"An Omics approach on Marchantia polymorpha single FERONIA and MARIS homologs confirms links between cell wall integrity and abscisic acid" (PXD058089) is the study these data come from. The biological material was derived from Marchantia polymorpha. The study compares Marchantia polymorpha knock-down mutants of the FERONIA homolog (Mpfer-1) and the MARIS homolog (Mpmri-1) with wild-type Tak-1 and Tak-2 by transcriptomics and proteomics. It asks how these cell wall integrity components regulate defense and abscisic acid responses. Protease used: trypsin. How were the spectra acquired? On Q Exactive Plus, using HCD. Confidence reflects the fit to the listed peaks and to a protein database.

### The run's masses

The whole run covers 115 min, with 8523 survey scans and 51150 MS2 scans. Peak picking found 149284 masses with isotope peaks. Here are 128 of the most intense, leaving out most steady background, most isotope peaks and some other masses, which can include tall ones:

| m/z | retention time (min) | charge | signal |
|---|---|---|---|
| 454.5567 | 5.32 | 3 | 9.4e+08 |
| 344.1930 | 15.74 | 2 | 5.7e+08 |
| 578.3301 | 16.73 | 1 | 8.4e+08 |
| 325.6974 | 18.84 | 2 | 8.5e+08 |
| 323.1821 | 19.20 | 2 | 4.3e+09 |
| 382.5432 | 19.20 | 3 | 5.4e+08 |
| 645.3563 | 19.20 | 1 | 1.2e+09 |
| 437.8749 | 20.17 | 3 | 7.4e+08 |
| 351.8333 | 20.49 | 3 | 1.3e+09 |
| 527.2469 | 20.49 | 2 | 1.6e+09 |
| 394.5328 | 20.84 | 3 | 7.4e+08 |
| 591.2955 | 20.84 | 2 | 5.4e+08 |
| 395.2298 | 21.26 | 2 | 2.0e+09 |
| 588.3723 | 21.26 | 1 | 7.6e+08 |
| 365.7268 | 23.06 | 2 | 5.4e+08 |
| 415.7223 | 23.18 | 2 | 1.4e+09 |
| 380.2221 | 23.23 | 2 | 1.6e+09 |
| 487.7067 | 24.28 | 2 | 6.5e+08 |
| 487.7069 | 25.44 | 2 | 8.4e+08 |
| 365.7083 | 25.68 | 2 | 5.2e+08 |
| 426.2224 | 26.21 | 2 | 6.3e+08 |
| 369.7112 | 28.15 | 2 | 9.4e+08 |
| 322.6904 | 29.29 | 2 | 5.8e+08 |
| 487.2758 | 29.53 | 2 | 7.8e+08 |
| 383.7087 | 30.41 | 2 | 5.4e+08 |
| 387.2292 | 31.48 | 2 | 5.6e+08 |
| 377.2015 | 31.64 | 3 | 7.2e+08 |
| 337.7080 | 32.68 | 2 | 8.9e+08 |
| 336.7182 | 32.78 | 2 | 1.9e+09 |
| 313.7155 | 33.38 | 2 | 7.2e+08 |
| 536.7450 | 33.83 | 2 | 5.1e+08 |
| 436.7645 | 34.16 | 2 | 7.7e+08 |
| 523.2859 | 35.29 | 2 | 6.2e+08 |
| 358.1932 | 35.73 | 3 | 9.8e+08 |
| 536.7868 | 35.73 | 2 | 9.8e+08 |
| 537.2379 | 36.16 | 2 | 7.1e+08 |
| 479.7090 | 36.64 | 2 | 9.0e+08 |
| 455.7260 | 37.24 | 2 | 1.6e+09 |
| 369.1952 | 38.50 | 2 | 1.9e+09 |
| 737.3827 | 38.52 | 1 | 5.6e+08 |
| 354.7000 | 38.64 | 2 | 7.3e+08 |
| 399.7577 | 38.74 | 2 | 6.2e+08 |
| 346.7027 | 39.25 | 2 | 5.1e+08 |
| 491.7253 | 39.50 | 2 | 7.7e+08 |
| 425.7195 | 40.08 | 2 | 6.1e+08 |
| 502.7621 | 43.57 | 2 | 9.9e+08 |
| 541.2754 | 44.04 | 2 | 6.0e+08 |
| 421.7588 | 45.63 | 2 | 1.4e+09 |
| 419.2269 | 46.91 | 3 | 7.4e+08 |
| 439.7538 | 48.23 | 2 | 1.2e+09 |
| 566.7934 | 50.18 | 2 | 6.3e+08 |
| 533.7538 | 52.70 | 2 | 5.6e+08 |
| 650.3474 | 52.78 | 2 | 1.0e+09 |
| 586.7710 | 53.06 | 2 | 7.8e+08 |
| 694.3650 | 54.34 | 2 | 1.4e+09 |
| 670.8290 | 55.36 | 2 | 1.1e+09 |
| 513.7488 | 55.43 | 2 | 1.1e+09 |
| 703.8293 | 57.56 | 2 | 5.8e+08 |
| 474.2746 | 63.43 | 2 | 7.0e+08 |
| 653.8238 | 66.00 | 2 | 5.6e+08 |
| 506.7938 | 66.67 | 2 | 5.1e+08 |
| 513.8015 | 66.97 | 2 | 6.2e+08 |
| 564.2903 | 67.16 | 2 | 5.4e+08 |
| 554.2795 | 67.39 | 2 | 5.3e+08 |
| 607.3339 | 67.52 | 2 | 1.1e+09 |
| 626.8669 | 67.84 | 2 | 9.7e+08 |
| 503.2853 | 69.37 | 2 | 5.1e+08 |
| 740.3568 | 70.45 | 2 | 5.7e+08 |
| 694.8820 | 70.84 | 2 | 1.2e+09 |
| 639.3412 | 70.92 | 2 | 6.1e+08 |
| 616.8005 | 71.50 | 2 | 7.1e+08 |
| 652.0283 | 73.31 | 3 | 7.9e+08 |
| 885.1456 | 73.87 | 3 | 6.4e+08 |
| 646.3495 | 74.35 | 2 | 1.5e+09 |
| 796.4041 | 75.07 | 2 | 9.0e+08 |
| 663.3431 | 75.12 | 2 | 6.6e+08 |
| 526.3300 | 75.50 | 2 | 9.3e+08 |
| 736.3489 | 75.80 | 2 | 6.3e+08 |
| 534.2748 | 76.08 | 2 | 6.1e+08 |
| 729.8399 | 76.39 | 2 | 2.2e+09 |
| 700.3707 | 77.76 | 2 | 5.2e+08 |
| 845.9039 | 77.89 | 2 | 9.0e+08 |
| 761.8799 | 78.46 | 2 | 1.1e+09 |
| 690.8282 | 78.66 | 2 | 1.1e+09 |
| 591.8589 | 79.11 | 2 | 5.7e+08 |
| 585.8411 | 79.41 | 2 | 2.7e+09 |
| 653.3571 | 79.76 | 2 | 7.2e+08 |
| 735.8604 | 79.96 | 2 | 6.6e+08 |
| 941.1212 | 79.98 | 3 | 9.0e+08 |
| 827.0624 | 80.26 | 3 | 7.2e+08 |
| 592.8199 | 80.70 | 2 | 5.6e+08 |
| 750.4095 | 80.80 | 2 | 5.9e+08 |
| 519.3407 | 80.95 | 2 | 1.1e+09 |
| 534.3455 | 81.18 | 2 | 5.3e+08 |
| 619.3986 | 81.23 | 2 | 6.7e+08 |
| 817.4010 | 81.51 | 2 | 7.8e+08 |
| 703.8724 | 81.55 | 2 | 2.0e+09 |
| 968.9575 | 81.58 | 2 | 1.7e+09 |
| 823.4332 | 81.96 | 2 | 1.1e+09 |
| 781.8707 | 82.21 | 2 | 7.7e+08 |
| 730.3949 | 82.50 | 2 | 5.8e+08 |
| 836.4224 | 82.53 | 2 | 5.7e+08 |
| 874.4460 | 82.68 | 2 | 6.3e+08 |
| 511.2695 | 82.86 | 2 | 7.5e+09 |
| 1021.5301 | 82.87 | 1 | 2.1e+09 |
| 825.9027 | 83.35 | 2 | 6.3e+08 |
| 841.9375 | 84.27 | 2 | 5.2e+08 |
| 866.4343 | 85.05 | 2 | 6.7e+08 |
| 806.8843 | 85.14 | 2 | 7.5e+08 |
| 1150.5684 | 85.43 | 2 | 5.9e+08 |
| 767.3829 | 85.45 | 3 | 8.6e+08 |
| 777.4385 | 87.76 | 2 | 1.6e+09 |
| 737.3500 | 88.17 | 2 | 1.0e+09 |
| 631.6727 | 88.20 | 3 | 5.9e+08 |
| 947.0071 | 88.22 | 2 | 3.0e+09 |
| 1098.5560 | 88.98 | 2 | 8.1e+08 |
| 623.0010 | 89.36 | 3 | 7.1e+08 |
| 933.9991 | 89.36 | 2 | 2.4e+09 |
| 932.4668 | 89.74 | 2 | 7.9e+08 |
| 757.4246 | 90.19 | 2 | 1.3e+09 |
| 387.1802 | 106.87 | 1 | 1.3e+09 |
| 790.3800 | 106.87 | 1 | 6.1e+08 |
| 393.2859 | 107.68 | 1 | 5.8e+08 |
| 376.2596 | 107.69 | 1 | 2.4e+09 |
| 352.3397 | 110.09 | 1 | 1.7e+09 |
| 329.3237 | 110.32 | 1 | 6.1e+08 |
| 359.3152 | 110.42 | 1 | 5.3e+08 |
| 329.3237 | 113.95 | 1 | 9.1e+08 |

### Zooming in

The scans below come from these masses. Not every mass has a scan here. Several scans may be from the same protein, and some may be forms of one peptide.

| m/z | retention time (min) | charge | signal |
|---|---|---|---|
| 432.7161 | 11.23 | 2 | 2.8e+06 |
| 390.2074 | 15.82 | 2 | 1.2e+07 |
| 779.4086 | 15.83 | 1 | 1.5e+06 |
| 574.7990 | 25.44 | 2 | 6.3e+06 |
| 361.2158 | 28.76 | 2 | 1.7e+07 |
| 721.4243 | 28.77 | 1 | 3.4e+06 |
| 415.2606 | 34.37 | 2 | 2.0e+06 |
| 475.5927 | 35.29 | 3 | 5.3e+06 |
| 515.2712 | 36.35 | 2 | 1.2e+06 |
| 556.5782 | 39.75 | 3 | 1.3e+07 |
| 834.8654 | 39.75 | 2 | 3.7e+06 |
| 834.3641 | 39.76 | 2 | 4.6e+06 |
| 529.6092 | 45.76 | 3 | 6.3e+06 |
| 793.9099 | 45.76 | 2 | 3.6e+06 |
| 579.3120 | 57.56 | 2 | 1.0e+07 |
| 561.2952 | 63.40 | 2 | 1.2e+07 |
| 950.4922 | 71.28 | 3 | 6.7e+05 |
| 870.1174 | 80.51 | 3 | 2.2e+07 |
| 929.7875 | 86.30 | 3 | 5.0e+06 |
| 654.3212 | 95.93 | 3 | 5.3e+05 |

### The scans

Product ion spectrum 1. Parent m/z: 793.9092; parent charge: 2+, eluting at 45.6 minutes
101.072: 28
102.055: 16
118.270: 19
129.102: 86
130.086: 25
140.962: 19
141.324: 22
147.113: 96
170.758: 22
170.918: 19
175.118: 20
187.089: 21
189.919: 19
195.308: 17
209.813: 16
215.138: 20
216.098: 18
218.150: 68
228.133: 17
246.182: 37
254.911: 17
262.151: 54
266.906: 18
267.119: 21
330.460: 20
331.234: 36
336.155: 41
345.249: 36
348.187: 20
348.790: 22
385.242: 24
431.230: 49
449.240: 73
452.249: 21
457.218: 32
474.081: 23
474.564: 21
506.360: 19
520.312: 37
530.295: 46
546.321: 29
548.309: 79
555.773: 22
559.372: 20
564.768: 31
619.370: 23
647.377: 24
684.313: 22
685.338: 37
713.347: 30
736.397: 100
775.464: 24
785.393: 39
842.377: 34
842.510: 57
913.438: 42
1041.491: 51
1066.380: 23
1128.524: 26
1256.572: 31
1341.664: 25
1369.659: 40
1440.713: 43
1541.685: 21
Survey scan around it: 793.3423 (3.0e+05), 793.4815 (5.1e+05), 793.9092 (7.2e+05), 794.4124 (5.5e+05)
Match: DRQELAEAQSQLAK, high, 98%
Source protein: UBA domain-containing protein (Mp_5g12800, A0AAF6BHQ9)
Fragment matches: 101.072 (imm Q), 102.055 (imm E), 129.102 (y1-H2O), 130.086 (y1-NH3), 147.113 (y1), 218.150 (y2), 331.234 (y3), 457.218 (b8 2+), 546.321 (y5), 564.768 (b10 2+), 685.338 (b12 2+), 713.347 (b6), 736.397 (y13 2+), 785.393 (parent-NH3 2+), 913.438 (b8), 1041.491 (b9), 1128.524 (b10), 1256.572 (b11), 1369.659 (b12), 1440.713 (b13)

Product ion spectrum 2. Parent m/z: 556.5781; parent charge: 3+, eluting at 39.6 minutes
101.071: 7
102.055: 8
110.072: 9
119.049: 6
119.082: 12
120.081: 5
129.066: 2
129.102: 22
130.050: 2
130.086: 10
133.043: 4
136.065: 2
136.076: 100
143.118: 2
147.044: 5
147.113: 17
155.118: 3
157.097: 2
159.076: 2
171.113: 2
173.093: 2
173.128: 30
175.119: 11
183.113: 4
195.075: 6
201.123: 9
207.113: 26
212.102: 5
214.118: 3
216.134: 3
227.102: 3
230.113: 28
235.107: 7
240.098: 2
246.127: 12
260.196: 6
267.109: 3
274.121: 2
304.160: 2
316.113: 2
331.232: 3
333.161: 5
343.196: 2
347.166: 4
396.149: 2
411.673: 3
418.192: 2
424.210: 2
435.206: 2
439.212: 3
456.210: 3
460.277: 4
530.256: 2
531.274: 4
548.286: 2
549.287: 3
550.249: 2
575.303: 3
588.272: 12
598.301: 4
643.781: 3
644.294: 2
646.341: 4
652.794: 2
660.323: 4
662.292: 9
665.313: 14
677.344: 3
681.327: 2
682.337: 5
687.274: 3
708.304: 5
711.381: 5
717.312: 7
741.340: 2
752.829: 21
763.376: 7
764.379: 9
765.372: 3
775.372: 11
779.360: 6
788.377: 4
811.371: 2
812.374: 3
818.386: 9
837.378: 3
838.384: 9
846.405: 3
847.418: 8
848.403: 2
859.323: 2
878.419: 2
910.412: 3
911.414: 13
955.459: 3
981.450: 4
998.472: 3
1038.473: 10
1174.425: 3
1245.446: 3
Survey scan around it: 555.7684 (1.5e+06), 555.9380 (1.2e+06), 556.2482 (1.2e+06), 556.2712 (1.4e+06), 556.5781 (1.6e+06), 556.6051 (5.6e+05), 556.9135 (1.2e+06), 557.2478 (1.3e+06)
Match: YAEEHGYGDADEAIK, high, 99%
Source protein: ThiC-associated domain-containing protein (AXG93_1278s1140, A0A176WS42)
Fragment matches: 102.055 (imm E), 110.072 (imm H), 129.102 (y1-H2O), 130.086 (y1-NH3), 136.076 (imm Y), 147.113 (y1), 207.113 (a2), 235.107 (b2), 260.196 (y2), 316.113 (int(ADE)), 331.232 (y3), 396.149 (int(EEH)), 460.277 (y4), 575.303 (y5), 588.272 (y11 2+), 643.781 (y12-H2O 2+), 646.341 (y6), 652.794 (y12 2+), 687.274 (b6), 708.304 (y13-H2O 2+), 717.312 (y13 2+), 752.829 (y14 2+), 818.386 (y8), 981.450 (y9), 1038.473 (y10)

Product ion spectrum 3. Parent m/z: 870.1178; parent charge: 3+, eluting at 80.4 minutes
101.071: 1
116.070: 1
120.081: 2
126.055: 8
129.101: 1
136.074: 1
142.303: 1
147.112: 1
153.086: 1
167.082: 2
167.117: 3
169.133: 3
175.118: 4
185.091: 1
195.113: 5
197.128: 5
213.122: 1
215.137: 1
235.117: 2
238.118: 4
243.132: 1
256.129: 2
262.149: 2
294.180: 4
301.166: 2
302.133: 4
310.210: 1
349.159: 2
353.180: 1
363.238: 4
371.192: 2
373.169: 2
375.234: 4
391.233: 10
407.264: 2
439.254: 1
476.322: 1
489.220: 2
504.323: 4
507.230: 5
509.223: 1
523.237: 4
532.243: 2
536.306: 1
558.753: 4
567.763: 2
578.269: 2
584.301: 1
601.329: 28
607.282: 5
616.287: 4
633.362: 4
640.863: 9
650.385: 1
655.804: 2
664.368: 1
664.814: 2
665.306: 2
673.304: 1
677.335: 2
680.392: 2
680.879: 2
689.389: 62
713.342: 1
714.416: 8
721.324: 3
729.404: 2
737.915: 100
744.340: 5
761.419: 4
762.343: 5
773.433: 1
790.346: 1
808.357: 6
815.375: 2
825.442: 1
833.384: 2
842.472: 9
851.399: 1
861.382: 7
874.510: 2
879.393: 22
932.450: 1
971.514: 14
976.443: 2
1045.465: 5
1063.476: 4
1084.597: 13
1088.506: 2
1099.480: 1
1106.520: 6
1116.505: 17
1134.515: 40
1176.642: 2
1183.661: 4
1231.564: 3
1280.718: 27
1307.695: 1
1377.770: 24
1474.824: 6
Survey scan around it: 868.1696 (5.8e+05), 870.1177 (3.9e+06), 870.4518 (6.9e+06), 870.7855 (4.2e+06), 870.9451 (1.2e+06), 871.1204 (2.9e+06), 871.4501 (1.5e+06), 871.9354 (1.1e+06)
Match: SDVAPHNSAPSAPPPVIEQLPELSR, high, 99%
Source protein: UBA domain-containing protein (Mp_5g12800, A0AAF6BHQ9)
Fragment matches: 101.071 (imm Q), 167.082 (int(PS-H2O)), 167.117 (int(PP-CO)), 169.133 (int(PV-CO)), 175.118 (y1), 185.091 (int(PS)), 195.113 (int(PP)), 197.128 (int(PV)), 215.137 (int(IE-CO)), 235.117 (int(PH)), 238.118 (int(SAP-H2O)), 243.132 (int(IE)), 256.129 (int(SAP)), 262.149 (y2), 294.180 (int(PPV)), 301.166 (y5 2+), 302.133 (b3), 310.210 (int(PVI)), 349.159 (int(PHN)), 353.180 (int(PSAP)), 371.192 (int(IEQ)), 373.169 (b4), 375.234 (y3), 391.233 (int(PPPV)), 407.264 (int(PPVI)), 439.254 (int(PVIE)), 507.230 (int(PHNSA)), 523.237 (b11-H2O 2+), 532.243 (b11 2+), 536.306 (int(PPVIE)), 558.753 (b12-H2O 2+), 567.763 (b12 2+), 584.301 (y5-NH3), 601.329 (y5), 607.282 (b6), 616.287 (b13 2+), 633.362 (int(PPPVIE)), 640.863 (y11 2+), 655.804 (b14-H2O 2+), 664.368 (int(PPVIEQ)), 664.814 (b14 2+), 680.392 (int(PVIEQL)), 680.879 (y12-NH3 2+), 689.389 (y12 2+), 713.342 (b15 2+), 714.416 (y6), 721.324 (b7), 729.404 (y13-NH3 2+), 737.915 (y13 2+), 773.433 (y14 2+), 790.346 (b8-H2O), 808.357 (b8), 825.442 (y7-NH3), 842.472 (y7), 851.399 (a9), 861.382 (b9-H2O), 879.393 (b9), 971.514 (y8), 976.443 (b10), 1045.465 (b11-H2O), 1063.476 (b11), 1084.597 (y9), 1106.520 (a12), 1116.505 (b12-H2O), 1134.515 (b12), 1183.661 (y10), 1231.564 (b13), 1280.718 (y11), 1377.770 (y12), 1474.824 (y13)

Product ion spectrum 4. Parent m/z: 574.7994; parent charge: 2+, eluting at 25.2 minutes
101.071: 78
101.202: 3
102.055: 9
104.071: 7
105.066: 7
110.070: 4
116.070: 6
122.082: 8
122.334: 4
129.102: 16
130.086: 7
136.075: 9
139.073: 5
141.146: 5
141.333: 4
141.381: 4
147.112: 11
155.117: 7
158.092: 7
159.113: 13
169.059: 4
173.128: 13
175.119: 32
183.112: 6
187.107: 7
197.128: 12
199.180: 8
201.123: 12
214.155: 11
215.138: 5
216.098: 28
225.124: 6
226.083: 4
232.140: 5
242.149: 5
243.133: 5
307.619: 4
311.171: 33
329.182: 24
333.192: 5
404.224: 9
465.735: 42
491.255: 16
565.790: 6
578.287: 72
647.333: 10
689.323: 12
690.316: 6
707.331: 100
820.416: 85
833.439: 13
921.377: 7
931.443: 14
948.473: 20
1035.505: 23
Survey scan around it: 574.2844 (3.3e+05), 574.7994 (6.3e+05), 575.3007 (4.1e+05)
Match: LSQLESSTQR, high, 99%
Source protein: UBA domain-containing protein (Mp_5g12800, A0AAF6BHQ9)
Fragment matches: 101.071 (imm Q), 102.055 (imm E), 158.092 (y1-NH3), 173.128 (a2), 175.119 (y1), 183.112 (b2-H2O), 201.123 (b2), 214.155 (int(QL-CO)), 215.138 (int(LE-CO)), 216.098 (int(SQ)), 225.124 (int(LE-H2O)), 242.149 (int(QL)), 243.133 (int(LE)), 311.171 (b3-H2O), 329.182 (b3), 404.224 (y3), 465.735 (y8-H2O 2+), 491.255 (y4), 565.790 (parent-H2O 2+), 578.287 (y5), 689.323 (y6-H2O), 707.331 (y6), 820.416 (y7), 931.443 (y8-NH3), 948.473 (y8), 1035.505 (y9)

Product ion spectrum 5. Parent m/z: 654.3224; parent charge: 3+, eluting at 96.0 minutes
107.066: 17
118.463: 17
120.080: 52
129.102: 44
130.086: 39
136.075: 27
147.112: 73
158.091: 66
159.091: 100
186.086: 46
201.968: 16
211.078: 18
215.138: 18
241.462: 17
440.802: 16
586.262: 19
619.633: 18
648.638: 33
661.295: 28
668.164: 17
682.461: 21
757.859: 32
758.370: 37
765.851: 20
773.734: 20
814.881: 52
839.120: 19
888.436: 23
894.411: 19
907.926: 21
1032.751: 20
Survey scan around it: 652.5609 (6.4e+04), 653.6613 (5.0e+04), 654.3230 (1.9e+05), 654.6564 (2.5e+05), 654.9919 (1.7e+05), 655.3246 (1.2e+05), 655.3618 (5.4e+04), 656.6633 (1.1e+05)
Match: none found

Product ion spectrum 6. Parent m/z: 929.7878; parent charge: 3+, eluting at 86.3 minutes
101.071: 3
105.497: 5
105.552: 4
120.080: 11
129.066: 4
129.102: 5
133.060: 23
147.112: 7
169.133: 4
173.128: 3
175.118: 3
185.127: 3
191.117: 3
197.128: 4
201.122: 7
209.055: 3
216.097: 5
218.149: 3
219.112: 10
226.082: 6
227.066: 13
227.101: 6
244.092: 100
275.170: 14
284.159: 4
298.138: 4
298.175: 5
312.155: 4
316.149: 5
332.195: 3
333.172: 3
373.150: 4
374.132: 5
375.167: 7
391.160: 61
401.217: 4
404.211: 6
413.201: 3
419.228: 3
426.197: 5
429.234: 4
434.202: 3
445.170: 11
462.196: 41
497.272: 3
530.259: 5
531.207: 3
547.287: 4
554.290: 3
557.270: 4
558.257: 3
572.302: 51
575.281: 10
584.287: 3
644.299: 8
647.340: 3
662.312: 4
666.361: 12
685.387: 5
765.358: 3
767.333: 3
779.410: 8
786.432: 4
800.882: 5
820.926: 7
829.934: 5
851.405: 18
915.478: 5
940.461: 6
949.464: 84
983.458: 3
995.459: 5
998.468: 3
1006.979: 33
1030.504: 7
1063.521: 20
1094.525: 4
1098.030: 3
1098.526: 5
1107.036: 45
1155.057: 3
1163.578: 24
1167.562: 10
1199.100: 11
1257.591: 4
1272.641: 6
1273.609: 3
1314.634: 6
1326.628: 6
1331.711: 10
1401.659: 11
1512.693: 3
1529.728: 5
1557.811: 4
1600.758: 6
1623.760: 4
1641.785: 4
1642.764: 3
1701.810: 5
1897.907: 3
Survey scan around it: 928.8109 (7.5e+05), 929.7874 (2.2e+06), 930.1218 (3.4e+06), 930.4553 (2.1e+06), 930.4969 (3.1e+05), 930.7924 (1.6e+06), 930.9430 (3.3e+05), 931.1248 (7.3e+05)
Match: DQFALSLDPVTAQSFHDETLPAEGAK, high, 99%
Source protein: ThiC-associated domain-containing protein (AXG93_1278s1140, A0A176WS42)
Fragment matches: 101.071 (imm Q), 120.080 (imm F), 129.066 (int(GA)), 129.102 (y1-H2O), 147.112 (y1), 169.133 (int(PV-CO)), 185.127 (int(AL)), 191.117 (int(FA-CO)), 197.128 (int(PV)), 201.122 (y2-NH3), 216.097 (a2), 218.149 (y2), 219.112 (int(FA)), 226.082 (b2-H2O), 227.066 (b2-NH3), 244.092 (b2), 275.170 (y3), 298.138 (int(PAE)), 298.175 (int(PVT)), 312.155 (int(DPV)), 316.149 (int(SLD)), 332.195 (int(FAL)), 373.150 (b3-H2O), 374.132 (b3-NH3), 391.160 (b3), 404.211 (y4), 413.201 (int(SLDP)), 419.228 (int(FALS)), 426.197 (int(PAEGA)), 429.234 (int(LSLD)), 434.202 (a4), 445.170 (b4-NH3), 462.196 (b4), 497.272 (int(PVTAQ)), 547.287 (a5), 554.290 (y6-H2O), 557.270 (b5-H2O), 558.257 (b5-NH3), 572.302 (y6), 575.281 (b5), 584.287 (y11 2+), 644.299 (b6-H2O), 662.312 (b6), 685.387 (y7), 765.358 (y14 2+), 786.432 (y8), 800.882 (y15 2+), 851.405 (y16 2+), 915.478 (y9), 940.461 (y18-H2O 2+), 949.464 (y18 2+), 998.468 (y19-NH3 2+), 1006.979 (y19 2+), 1030.504 (y10), 1063.521 (y20 2+), 1098.030 (y21-H2O 2+), 1098.526 (y21-NH3 2+), 1107.036 (y21 2+), 1155.057 (y22-NH3 2+), 1163.578 (y22 2+), 1167.562 (y11), 1199.100 (y23 2+), 1272.641 (y24 2+), 1314.634 (y12), 1401.659 (y13), 1512.693 (y14-NH3), 1529.728 (y14), 1600.758 (y15), 1701.810 (y16), 1897.907 (y18)

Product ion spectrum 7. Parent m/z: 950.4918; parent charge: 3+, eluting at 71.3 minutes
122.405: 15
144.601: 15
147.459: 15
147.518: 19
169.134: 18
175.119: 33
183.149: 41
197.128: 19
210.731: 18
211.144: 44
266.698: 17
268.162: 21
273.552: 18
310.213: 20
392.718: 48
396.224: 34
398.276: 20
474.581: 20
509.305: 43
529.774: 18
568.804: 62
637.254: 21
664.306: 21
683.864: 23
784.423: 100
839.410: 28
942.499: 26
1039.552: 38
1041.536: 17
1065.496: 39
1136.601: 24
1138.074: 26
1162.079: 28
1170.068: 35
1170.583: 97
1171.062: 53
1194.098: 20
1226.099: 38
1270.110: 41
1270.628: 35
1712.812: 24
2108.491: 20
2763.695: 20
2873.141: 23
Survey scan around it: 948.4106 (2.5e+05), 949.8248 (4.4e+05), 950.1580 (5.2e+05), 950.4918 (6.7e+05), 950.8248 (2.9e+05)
Match: LPVAQPLPHAM[Oxidation]PAGGSGGGPPGTPPLSTNR as its M+2 isotope, fairly high, 85%
Source protein: UBA domain-containing protein (Mp_5g12800, A0AAF6BHQ9)
Fragment matches: 175.119 (y1), 183.149 (a2), 211.144 (b2), 310.213 (b3), 392.718 (y7 2+), 396.224 (int(PVAQ)), 509.305 (b5), 568.804 (y11 2+), 784.423 (y7), 942.499 (y9), 1039.552 (y10), 1136.601 (y11), 1138.074 (y25-CH4SO 2+), 1170.068 (y25 2+)

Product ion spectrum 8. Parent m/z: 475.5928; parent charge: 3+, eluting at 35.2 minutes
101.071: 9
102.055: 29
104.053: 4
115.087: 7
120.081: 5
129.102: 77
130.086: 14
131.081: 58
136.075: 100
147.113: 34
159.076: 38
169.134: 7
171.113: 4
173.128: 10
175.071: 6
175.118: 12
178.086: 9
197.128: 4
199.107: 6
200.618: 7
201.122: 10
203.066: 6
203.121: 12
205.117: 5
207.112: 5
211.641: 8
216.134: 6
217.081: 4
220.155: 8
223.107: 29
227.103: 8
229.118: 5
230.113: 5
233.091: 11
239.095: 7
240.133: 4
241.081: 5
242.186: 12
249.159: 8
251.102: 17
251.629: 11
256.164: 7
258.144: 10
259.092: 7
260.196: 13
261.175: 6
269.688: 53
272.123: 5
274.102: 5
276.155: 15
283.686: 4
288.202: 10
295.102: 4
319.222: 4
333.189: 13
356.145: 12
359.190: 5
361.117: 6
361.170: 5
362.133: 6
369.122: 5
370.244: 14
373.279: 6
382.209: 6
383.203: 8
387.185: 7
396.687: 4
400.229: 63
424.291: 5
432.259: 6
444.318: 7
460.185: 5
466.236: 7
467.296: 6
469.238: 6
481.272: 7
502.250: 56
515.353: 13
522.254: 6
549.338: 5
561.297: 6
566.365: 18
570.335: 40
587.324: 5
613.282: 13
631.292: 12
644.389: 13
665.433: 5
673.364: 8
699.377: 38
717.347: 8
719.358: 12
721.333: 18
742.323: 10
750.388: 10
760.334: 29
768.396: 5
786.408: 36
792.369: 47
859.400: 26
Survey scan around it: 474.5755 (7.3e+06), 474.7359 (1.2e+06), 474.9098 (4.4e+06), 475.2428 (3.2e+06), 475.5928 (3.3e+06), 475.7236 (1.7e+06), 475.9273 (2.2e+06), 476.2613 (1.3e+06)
Match: LKQPVVEEPEEK, high, 99%
Source protein: Uncharacterized protein (AXG93_723s1190, A0A176VCH2)
Fragment matches: 101.071 (imm Q), 102.055 (imm E), 129.102 (y1-H2O), 130.086 (y1-NH3), 147.113 (y1), 242.186 (b2), 251.629 (y4 2+), 258.144 (y2-H2O), 276.155 (y2), 283.686 (b5 2+), 356.145 (int(EEP)), 370.244 (b3), 387.185 (y3-H2O), 467.296 (b4), 502.250 (y4), 549.338 (b5-NH3), 566.365 (b5), 613.282 (y5-H2O), 631.292 (y5), 665.433 (b6), 742.323 (y6-H2O), 760.334 (y6), 859.400 (y7)
Probable co-eluting peptide: YSEGLPGAR (2+, m/z 475.24): 175.118 (y1), 251.102 (b2), 400.229 (y4), 570.335 (y6), 699.377 (y7), 786.408 (y8)

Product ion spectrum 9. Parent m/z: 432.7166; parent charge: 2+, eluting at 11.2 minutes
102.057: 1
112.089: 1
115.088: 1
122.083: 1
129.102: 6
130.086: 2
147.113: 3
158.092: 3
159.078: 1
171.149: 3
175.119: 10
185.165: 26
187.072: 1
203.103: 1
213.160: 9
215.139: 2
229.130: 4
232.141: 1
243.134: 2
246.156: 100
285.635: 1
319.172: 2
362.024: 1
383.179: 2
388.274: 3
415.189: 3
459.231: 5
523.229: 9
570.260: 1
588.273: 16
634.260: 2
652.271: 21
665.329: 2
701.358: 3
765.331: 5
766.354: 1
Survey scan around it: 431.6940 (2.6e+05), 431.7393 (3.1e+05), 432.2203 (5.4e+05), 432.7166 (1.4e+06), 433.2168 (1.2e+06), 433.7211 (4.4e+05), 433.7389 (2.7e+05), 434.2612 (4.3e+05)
Match: VLEGM[Oxidation]SGR, high, 99%
Source protein: UBA domain-containing protein (Mp_5g12800, A0AAF6BHQ9)
Fragment matches: 158.092 (y1-NH3), 175.119 (y1), 185.165 (a2), 213.160 (b2), 232.141 (y2), 319.172 (y3), 383.179 (y7 2+), 459.231 (y5-CH4SO), 523.229 (y5), 588.273 (y6-CH4SO), 634.260 (y6-H2O), 652.271 (y6), 701.358 (y7-CH4SO)

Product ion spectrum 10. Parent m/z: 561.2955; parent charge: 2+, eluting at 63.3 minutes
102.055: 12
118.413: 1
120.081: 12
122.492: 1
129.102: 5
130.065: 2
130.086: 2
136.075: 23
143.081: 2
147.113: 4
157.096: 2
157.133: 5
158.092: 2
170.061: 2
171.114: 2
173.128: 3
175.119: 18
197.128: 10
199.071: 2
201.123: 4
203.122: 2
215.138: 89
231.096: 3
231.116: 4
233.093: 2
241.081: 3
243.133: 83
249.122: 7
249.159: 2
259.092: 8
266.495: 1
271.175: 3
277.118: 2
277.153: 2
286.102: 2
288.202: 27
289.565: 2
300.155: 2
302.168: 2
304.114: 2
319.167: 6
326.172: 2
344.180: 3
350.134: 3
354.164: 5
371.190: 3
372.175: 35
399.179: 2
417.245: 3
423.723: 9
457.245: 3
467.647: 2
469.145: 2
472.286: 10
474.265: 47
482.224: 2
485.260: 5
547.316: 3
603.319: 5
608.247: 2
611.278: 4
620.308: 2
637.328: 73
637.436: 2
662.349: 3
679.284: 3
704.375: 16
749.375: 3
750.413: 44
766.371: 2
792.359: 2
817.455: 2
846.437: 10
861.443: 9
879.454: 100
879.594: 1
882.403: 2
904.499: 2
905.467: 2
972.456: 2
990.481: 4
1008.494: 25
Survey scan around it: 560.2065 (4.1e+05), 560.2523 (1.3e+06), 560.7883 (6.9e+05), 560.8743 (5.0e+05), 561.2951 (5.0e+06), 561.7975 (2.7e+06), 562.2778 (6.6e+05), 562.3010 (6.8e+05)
Match: LEELYGEIR, high, 99%
Source protein: UBA domain-containing protein (Mp_5g12800, A0AAF6BHQ9)
Fragment matches: 102.055 (imm E), 136.075 (imm Y), 158.092 (y1-NH3), 175.119 (y1), 215.138 (a2), 231.096 (int(EE-CO)), 241.081 (int(EE-H2O)), 243.133 (b2), 249.159 (int(LY-CO)), 259.092 (int(EE)), 271.175 (y2-NH3), 277.153 (int(LY)), 288.202 (y2), 300.155 (int(GEI)), 319.167 (y5 2+), 344.180 (a3), 350.134 (int(YGE)), 354.164 (b3-H2O), 372.175 (b3), 417.245 (y3), 474.265 (y4), 485.260 (b4), 637.328 (y5), 750.413 (y6), 861.443 (y7-H2O), 879.454 (y7), 990.481 (y8-H2O), 1008.494 (y8)
Probable co-eluting peptide: ESSITMPSIR (2+, m/z 560.79): 304.114 (b3), 472.286 (y4), 704.375 (y6), 817.455 (y7)

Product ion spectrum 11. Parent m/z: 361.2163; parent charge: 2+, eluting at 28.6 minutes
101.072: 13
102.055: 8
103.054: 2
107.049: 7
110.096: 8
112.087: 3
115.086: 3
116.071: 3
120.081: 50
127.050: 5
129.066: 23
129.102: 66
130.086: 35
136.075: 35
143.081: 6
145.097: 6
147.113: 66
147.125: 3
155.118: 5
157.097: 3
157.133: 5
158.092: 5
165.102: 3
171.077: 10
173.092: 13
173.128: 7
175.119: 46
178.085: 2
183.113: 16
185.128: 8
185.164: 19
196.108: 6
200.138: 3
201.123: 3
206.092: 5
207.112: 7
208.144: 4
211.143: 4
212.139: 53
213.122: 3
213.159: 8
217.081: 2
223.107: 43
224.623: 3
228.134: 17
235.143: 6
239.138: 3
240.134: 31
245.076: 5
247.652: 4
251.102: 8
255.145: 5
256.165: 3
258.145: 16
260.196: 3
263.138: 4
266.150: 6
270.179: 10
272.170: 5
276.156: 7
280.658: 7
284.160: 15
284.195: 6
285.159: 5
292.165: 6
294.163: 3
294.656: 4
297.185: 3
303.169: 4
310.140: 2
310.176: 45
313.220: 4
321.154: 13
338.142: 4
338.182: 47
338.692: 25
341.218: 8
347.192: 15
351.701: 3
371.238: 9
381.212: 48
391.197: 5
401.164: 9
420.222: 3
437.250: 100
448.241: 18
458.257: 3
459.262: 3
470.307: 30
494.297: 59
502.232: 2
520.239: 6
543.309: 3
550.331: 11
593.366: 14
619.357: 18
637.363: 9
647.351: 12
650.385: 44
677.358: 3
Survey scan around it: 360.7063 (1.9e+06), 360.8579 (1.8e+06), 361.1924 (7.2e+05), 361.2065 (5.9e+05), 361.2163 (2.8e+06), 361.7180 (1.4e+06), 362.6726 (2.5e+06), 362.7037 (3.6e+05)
Match: AGVIAYK, high, 99%
Source protein: ThiC-associated domain-containing protein (AXG93_1278s1140, A0A176WS42)
Fragment matches: 101.072 (a2), 129.066 (b2), 129.102 (y1-H2O), 130.086 (y1-NH3), 136.075 (imm Y), 147.113 (y1), 200.138 (a3), 228.134 (b3), 239.138 (y4-NH3 2+), 247.652 (y4 2+), 270.179 (int(GVI)), 284.195 (int(VIA)), 292.165 (y2-H2O), 297.185 (y5 2+), 310.176 (y2), 313.220 (a4), 341.218 (b4), 381.212 (y3), 494.297 (y4), 593.366 (y5), 650.385 (y6)

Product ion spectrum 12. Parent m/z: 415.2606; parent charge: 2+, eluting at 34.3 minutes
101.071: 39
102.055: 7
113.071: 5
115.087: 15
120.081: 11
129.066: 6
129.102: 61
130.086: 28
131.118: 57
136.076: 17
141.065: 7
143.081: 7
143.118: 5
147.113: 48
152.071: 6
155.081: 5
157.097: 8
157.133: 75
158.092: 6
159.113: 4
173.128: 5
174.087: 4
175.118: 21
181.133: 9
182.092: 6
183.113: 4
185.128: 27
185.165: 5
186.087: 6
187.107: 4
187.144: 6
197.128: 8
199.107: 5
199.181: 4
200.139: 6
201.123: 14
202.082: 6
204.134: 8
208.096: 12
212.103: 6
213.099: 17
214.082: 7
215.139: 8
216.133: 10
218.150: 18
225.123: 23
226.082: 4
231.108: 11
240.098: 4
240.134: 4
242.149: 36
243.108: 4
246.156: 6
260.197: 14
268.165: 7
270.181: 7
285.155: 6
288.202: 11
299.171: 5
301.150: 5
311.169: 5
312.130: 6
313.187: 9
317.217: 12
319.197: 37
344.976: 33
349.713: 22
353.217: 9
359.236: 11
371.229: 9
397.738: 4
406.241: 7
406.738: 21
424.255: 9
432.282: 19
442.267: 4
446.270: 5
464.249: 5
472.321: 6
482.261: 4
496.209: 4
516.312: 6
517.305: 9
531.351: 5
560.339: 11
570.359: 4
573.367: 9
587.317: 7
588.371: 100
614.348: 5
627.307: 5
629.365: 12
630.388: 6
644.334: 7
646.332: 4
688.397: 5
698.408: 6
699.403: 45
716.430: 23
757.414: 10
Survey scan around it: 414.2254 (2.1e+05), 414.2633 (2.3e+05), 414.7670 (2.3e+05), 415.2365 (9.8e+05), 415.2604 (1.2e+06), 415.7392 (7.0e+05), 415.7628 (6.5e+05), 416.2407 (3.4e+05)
Match: LQGVLTAK, high, 99%
Source protein: Glycerol-3-phosphate dehydrogenase [NAD(+)] (Mp_7g05390, A0AAF6BWD8)
Fragment matches: 101.071 (imm Q), 129.102 (y1-H2O), 130.086 (y1-NH3), 147.113 (y1), 200.139 (y2-H2O), 201.123 (y2-NH3), 218.150 (y2), 225.123 (b2-NH3), 242.149 (b2), 270.181 (int(GVL)), 285.155 (int(QGV)), 299.171 (b3), 319.197 (y3), 349.713 (y7-H2O 2+), 371.229 (int(GVLT)), 432.282 (y4), 531.351 (y5), 570.359 (y6-H2O), 588.371 (y6), 699.403 (y7-NH3), 716.430 (y7)

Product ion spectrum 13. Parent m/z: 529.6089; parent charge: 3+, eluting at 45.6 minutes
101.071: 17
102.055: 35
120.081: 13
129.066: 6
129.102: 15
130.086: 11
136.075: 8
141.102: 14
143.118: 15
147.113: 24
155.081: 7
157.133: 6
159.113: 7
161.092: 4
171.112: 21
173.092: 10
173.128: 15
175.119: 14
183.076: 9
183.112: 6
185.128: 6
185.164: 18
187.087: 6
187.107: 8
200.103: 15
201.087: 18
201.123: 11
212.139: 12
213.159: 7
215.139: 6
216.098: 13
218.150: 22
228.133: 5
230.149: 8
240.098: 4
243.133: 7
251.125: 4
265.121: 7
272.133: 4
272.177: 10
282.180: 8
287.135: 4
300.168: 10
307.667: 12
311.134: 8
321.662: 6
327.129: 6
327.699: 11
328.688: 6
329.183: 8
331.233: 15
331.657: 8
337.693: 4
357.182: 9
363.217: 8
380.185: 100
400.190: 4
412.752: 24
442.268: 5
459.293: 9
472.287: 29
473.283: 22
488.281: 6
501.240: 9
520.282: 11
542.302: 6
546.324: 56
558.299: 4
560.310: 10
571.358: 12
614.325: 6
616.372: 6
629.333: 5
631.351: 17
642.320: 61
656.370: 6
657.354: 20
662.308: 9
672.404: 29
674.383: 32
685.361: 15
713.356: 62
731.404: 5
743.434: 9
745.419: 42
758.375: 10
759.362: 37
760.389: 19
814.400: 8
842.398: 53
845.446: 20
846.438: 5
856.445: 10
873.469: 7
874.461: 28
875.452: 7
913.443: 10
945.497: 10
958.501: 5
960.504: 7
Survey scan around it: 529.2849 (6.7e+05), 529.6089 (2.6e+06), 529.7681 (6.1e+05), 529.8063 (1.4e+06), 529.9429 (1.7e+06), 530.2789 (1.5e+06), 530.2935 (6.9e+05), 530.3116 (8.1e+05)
Same neutral mass as scan 1, at another charge and at about the same time. Shared peaks include that scan's b6, b8, y1, y2, y3 and y5.
Match: DRQELAEAQSQLAK, high, 99%
Source protein: UBA domain-containing protein (Mp_5g12800, A0AAF6BHQ9)
Fragment matches: 101.071 (imm Q), 102.055 (imm E), 129.102 (y1-H2O), 130.086 (y1-NH3), 147.113 (y1), 201.123 (y2-NH3), 218.150 (y2), 230.149 (y4 2+), 265.121 (b4 2+), 272.133 (b2), 287.135 (int(AQS)), 321.662 (b5 2+), 328.688 (y6-H2O 2+), 329.183 (y6-NH3 2+), 331.233 (y3), 337.693 (y6 2+), 357.182 (b6 2+), 400.190 (b3), 442.268 (y4-NH3), 459.293 (y4), 546.324 (y5), 614.325 (a5), 642.320 (b5), 656.370 (y6-H2O), 657.354 (y6-NH3), 674.383 (y6), 685.361 (a6), 713.356 (b6), 745.419 (y7), 814.400 (a7), 842.398 (b7), 856.445 (y8-H2O), 874.461 (y8), 913.443 (b8), 945.497 (y9)

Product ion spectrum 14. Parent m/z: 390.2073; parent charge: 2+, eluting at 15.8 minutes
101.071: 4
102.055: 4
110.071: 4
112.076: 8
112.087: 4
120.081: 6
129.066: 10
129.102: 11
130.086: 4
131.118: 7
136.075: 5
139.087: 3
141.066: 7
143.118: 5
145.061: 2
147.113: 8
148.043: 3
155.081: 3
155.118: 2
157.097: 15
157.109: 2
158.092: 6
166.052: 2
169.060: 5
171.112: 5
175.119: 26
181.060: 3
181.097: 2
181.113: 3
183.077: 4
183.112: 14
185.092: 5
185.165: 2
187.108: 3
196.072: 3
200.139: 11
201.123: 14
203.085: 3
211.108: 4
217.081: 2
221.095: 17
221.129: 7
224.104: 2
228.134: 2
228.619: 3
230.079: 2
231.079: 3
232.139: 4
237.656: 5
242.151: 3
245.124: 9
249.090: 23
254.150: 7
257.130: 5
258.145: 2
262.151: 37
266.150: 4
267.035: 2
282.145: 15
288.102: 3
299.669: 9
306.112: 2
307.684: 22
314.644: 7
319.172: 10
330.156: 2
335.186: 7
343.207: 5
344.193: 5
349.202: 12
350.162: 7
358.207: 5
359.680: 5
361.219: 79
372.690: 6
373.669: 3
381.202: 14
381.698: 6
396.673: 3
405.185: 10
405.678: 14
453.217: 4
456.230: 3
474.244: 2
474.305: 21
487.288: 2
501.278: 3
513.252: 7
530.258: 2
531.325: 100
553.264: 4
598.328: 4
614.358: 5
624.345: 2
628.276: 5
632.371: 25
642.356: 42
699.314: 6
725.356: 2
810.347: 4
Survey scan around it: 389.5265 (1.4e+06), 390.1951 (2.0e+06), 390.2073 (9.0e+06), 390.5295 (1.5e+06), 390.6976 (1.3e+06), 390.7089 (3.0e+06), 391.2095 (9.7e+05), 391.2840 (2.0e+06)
Match: M[Oxidation]TGIVSR, high, 99%
Source protein: ThiC-associated domain-containing protein (AXG93_1278s1140, A0A176WS42)
Fragment matches: 112.087 (imm R-NH3), 143.118 (int(GI-CO)), 157.109 (y1-H2O), 158.092 (y1-NH3), 171.112 (int(GI)), 175.119 (y1), 185.092 (b2-CH4SO), 187.108 (int(VS)), 221.095 (a2), 231.079 (b2-H2O), 237.656 (y4 2+), 245.124 (y2-NH3), 249.090 (b2), 262.151 (y2), 288.102 (b3-H2O), 306.112 (b3), 307.684 (y6-H2O 2+), 343.207 (y3-H2O), 344.193 (y3-NH3), 358.207 (parent-CH4SO 2+), 361.219 (y3), 381.202 (parent-H2O 2+), 381.698 (parent-NH3 2+), 474.305 (y4), 531.325 (y5), 614.358 (y6-H2O), 632.371 (y6)

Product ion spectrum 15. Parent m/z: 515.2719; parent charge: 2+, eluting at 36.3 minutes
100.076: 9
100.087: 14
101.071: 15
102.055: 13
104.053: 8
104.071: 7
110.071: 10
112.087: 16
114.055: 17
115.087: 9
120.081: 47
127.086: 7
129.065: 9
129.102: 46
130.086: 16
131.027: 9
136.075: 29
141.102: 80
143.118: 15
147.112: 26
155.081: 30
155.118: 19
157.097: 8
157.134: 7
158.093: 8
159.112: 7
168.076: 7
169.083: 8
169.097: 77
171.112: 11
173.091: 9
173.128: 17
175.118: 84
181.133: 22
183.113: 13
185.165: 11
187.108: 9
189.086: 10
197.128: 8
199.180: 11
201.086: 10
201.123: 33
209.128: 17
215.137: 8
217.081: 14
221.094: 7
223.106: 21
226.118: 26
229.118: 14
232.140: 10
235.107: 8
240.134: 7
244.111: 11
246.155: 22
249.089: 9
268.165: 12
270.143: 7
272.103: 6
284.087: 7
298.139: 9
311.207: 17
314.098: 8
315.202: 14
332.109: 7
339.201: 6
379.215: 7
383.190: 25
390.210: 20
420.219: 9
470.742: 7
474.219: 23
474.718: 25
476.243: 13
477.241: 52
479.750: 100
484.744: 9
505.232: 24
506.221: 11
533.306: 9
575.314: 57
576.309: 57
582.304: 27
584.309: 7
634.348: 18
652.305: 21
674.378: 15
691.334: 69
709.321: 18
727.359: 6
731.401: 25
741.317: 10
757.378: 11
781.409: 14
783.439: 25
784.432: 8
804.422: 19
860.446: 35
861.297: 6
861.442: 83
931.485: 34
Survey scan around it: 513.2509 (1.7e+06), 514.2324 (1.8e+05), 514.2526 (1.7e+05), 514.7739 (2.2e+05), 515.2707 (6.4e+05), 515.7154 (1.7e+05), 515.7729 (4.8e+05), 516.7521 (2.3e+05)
Match: APGLDVGSGTR, high, 99%
Source protein: Glycerol-3-phosphate dehydrogenase [NAD(+)] (Mp_7g05390, A0AAF6BWD8)
Fragment matches: 112.087 (imm R-NH3), 141.102 (a2), 158.093 (y1-NH3), 169.097 (b2), 175.118 (y1), 226.118 (b3), 268.165 (int(PGL)), 311.207 (a4), 339.201 (b4), 383.190 (int(PGLD)), 420.219 (y4), 470.742 (y10-H2O 2+), 477.241 (y5), 479.750 (y10 2+), 576.309 (y6), 691.334 (y7), 804.422 (y8), 861.442 (y9)

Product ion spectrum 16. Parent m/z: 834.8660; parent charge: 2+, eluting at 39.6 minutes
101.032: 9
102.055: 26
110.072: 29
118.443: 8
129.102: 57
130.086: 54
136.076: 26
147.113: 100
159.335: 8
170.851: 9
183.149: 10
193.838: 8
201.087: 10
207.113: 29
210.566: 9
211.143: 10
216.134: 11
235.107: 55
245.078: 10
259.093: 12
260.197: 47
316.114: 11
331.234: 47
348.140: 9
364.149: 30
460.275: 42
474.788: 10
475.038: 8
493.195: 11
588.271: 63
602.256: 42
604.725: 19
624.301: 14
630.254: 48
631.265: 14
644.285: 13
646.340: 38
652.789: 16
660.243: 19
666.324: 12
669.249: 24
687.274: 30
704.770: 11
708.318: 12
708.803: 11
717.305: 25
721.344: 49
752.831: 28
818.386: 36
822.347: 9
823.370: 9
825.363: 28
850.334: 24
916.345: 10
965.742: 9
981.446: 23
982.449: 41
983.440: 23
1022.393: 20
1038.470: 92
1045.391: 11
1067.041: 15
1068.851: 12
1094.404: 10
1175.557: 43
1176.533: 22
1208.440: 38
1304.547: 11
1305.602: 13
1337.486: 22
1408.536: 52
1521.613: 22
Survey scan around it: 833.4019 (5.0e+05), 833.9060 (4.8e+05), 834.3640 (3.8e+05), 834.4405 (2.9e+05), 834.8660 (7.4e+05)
Match: YAEEHGYGDADEAIK as its M+1 isotope, high, 99%
Source protein: ThiC-associated domain-containing protein (AXG93_1278s1140, A0A176WS42)
Fragment matches: 102.055 (imm E), 110.072 (imm H), 129.102 (y1-H2O), 130.086 (y1-NH3), 136.076 (imm Y), 147.113 (y1), 201.087 (int(AE)), 207.113 (a2), 235.107 (b2), 245.078 (int(DE)), 259.093 (int(EE)), 260.197 (y2), 316.114 (int(ADE)), 331.234 (y3), 364.149 (b3), 460.275 (y4), 493.195 (b4), 588.271 (y11 2+), 602.256 (a5), 604.725 (b11 2+), 630.254 (b5), 644.285 (y12-NH3 2+), 646.340 (y6), 652.789 (y12 2+), 660.243 (b12-H2O 2+), 669.249 (b12 2+), 687.274 (b6), 704.770 (b13 2+), 708.318 (y13-H2O 2+), 708.803 (y13-NH3 2+), 717.305 (y13 2+), 752.831 (y14 2+), 818.386 (y8), 822.347 (a7), 825.363 (parent-H2O 2+), 850.334 (b7), 981.446 (y9), 982.449 (y9 iso1), 1022.393 (b9), 1038.470 (y10), 1208.440 (b11), 1337.486 (b12), 1408.536 (b13), 1521.613 (b14)

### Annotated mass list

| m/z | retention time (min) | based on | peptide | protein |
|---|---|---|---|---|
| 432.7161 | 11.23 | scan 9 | VLEGM[Oxidation]SGR | UBA domain-containing protein (A0AAF6BHQ9) |
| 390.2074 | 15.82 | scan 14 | M[Oxidation]TGIVSR | ThiC-associated domain-containing protein (A0A176WS42) |
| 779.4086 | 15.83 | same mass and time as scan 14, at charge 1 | M[Oxidation]TGIVSR | ThiC-associated domain-containing protein (A0A176WS42) |
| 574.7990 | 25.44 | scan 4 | LSQLESSTQR | UBA domain-containing protein (A0AAF6BHQ9) |
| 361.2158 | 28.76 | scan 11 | AGVIAYK | ThiC-associated domain-containing protein (A0A176WS42) |
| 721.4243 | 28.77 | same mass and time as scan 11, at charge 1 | AGVIAYK | ThiC-associated domain-containing protein (A0A176WS42) |
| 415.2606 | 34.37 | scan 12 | LQGVLTAK | Glycerol-3-phosphate dehydrogenase [NAD(+)] (A0AAF6BWD8) |
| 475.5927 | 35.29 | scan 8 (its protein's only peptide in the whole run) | LKQPVVEEPEEK | Uncharacterized protein (A0A176VCH2) (rests on one peptide) |
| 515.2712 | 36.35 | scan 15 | APGLDVGSGTR | Glycerol-3-phosphate dehydrogenase [NAD(+)] (A0AAF6BWD8) |
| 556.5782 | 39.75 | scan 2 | YAEEHGYGDADEAIK | ThiC-associated domain-containing protein (A0A176WS42) |
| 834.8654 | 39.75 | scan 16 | YAEEHGYGDADEAIK as its M+1 isotope | ThiC-associated domain-containing protein (A0A176WS42) |
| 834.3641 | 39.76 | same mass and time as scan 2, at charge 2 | YAEEHGYGDADEAIK | ThiC-associated domain-containing protein (A0A176WS42) |
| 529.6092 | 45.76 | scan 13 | DRQELAEAQSQLAK | UBA domain-containing protein (A0AAF6BHQ9) |
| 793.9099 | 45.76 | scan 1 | DRQELAEAQSQLAK | UBA domain-containing protein (A0AAF6BHQ9) |
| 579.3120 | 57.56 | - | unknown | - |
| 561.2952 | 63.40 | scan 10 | LEELYGEIR | UBA domain-containing protein (A0AAF6BHQ9) |
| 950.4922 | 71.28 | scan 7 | LPVAQPLPHAM[Oxidation]PAGGSGGGPPGTPPLSTNR as its M+2 isotope | UBA domain-containing protein (A0AAF6BHQ9) |
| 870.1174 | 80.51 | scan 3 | SDVAPHNSAPSAPPPVIEQLPELSR | UBA domain-containing protein (A0AAF6BHQ9) |
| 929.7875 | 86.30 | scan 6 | DQFALSLDPVTAQSFHDETLPAEGAK | ThiC-associated domain-containing protein (A0A176WS42) |
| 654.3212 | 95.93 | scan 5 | unknown | - |

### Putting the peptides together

- Scans 1, 3, 4, 7, 9, 10 and 13: 6 peptides of UBA domain-containing protein (Mp_5g12800, A0AAF6BHQ9). These scans cover residues 153-179, 212-225, 232-256 and 547-576 of its 635 residues.
- Scans 2, 6, 11, 14 and 16: 4 peptides of ThiC-associated domain-containing protein (AXG93_1278s1140, A0A176WS42). These scans cover residues 338-344, 502-508, 541-566 and 590-604 of its 651 residues.
- Scans 12 and 15: 2 peptides of Glycerol-3-phosphate dehydrogenase [NAD(+)] (Mp_7g05390, A0AAF6BWD8). These scans cover residues 98-108 and 417-424 of its 522 residues.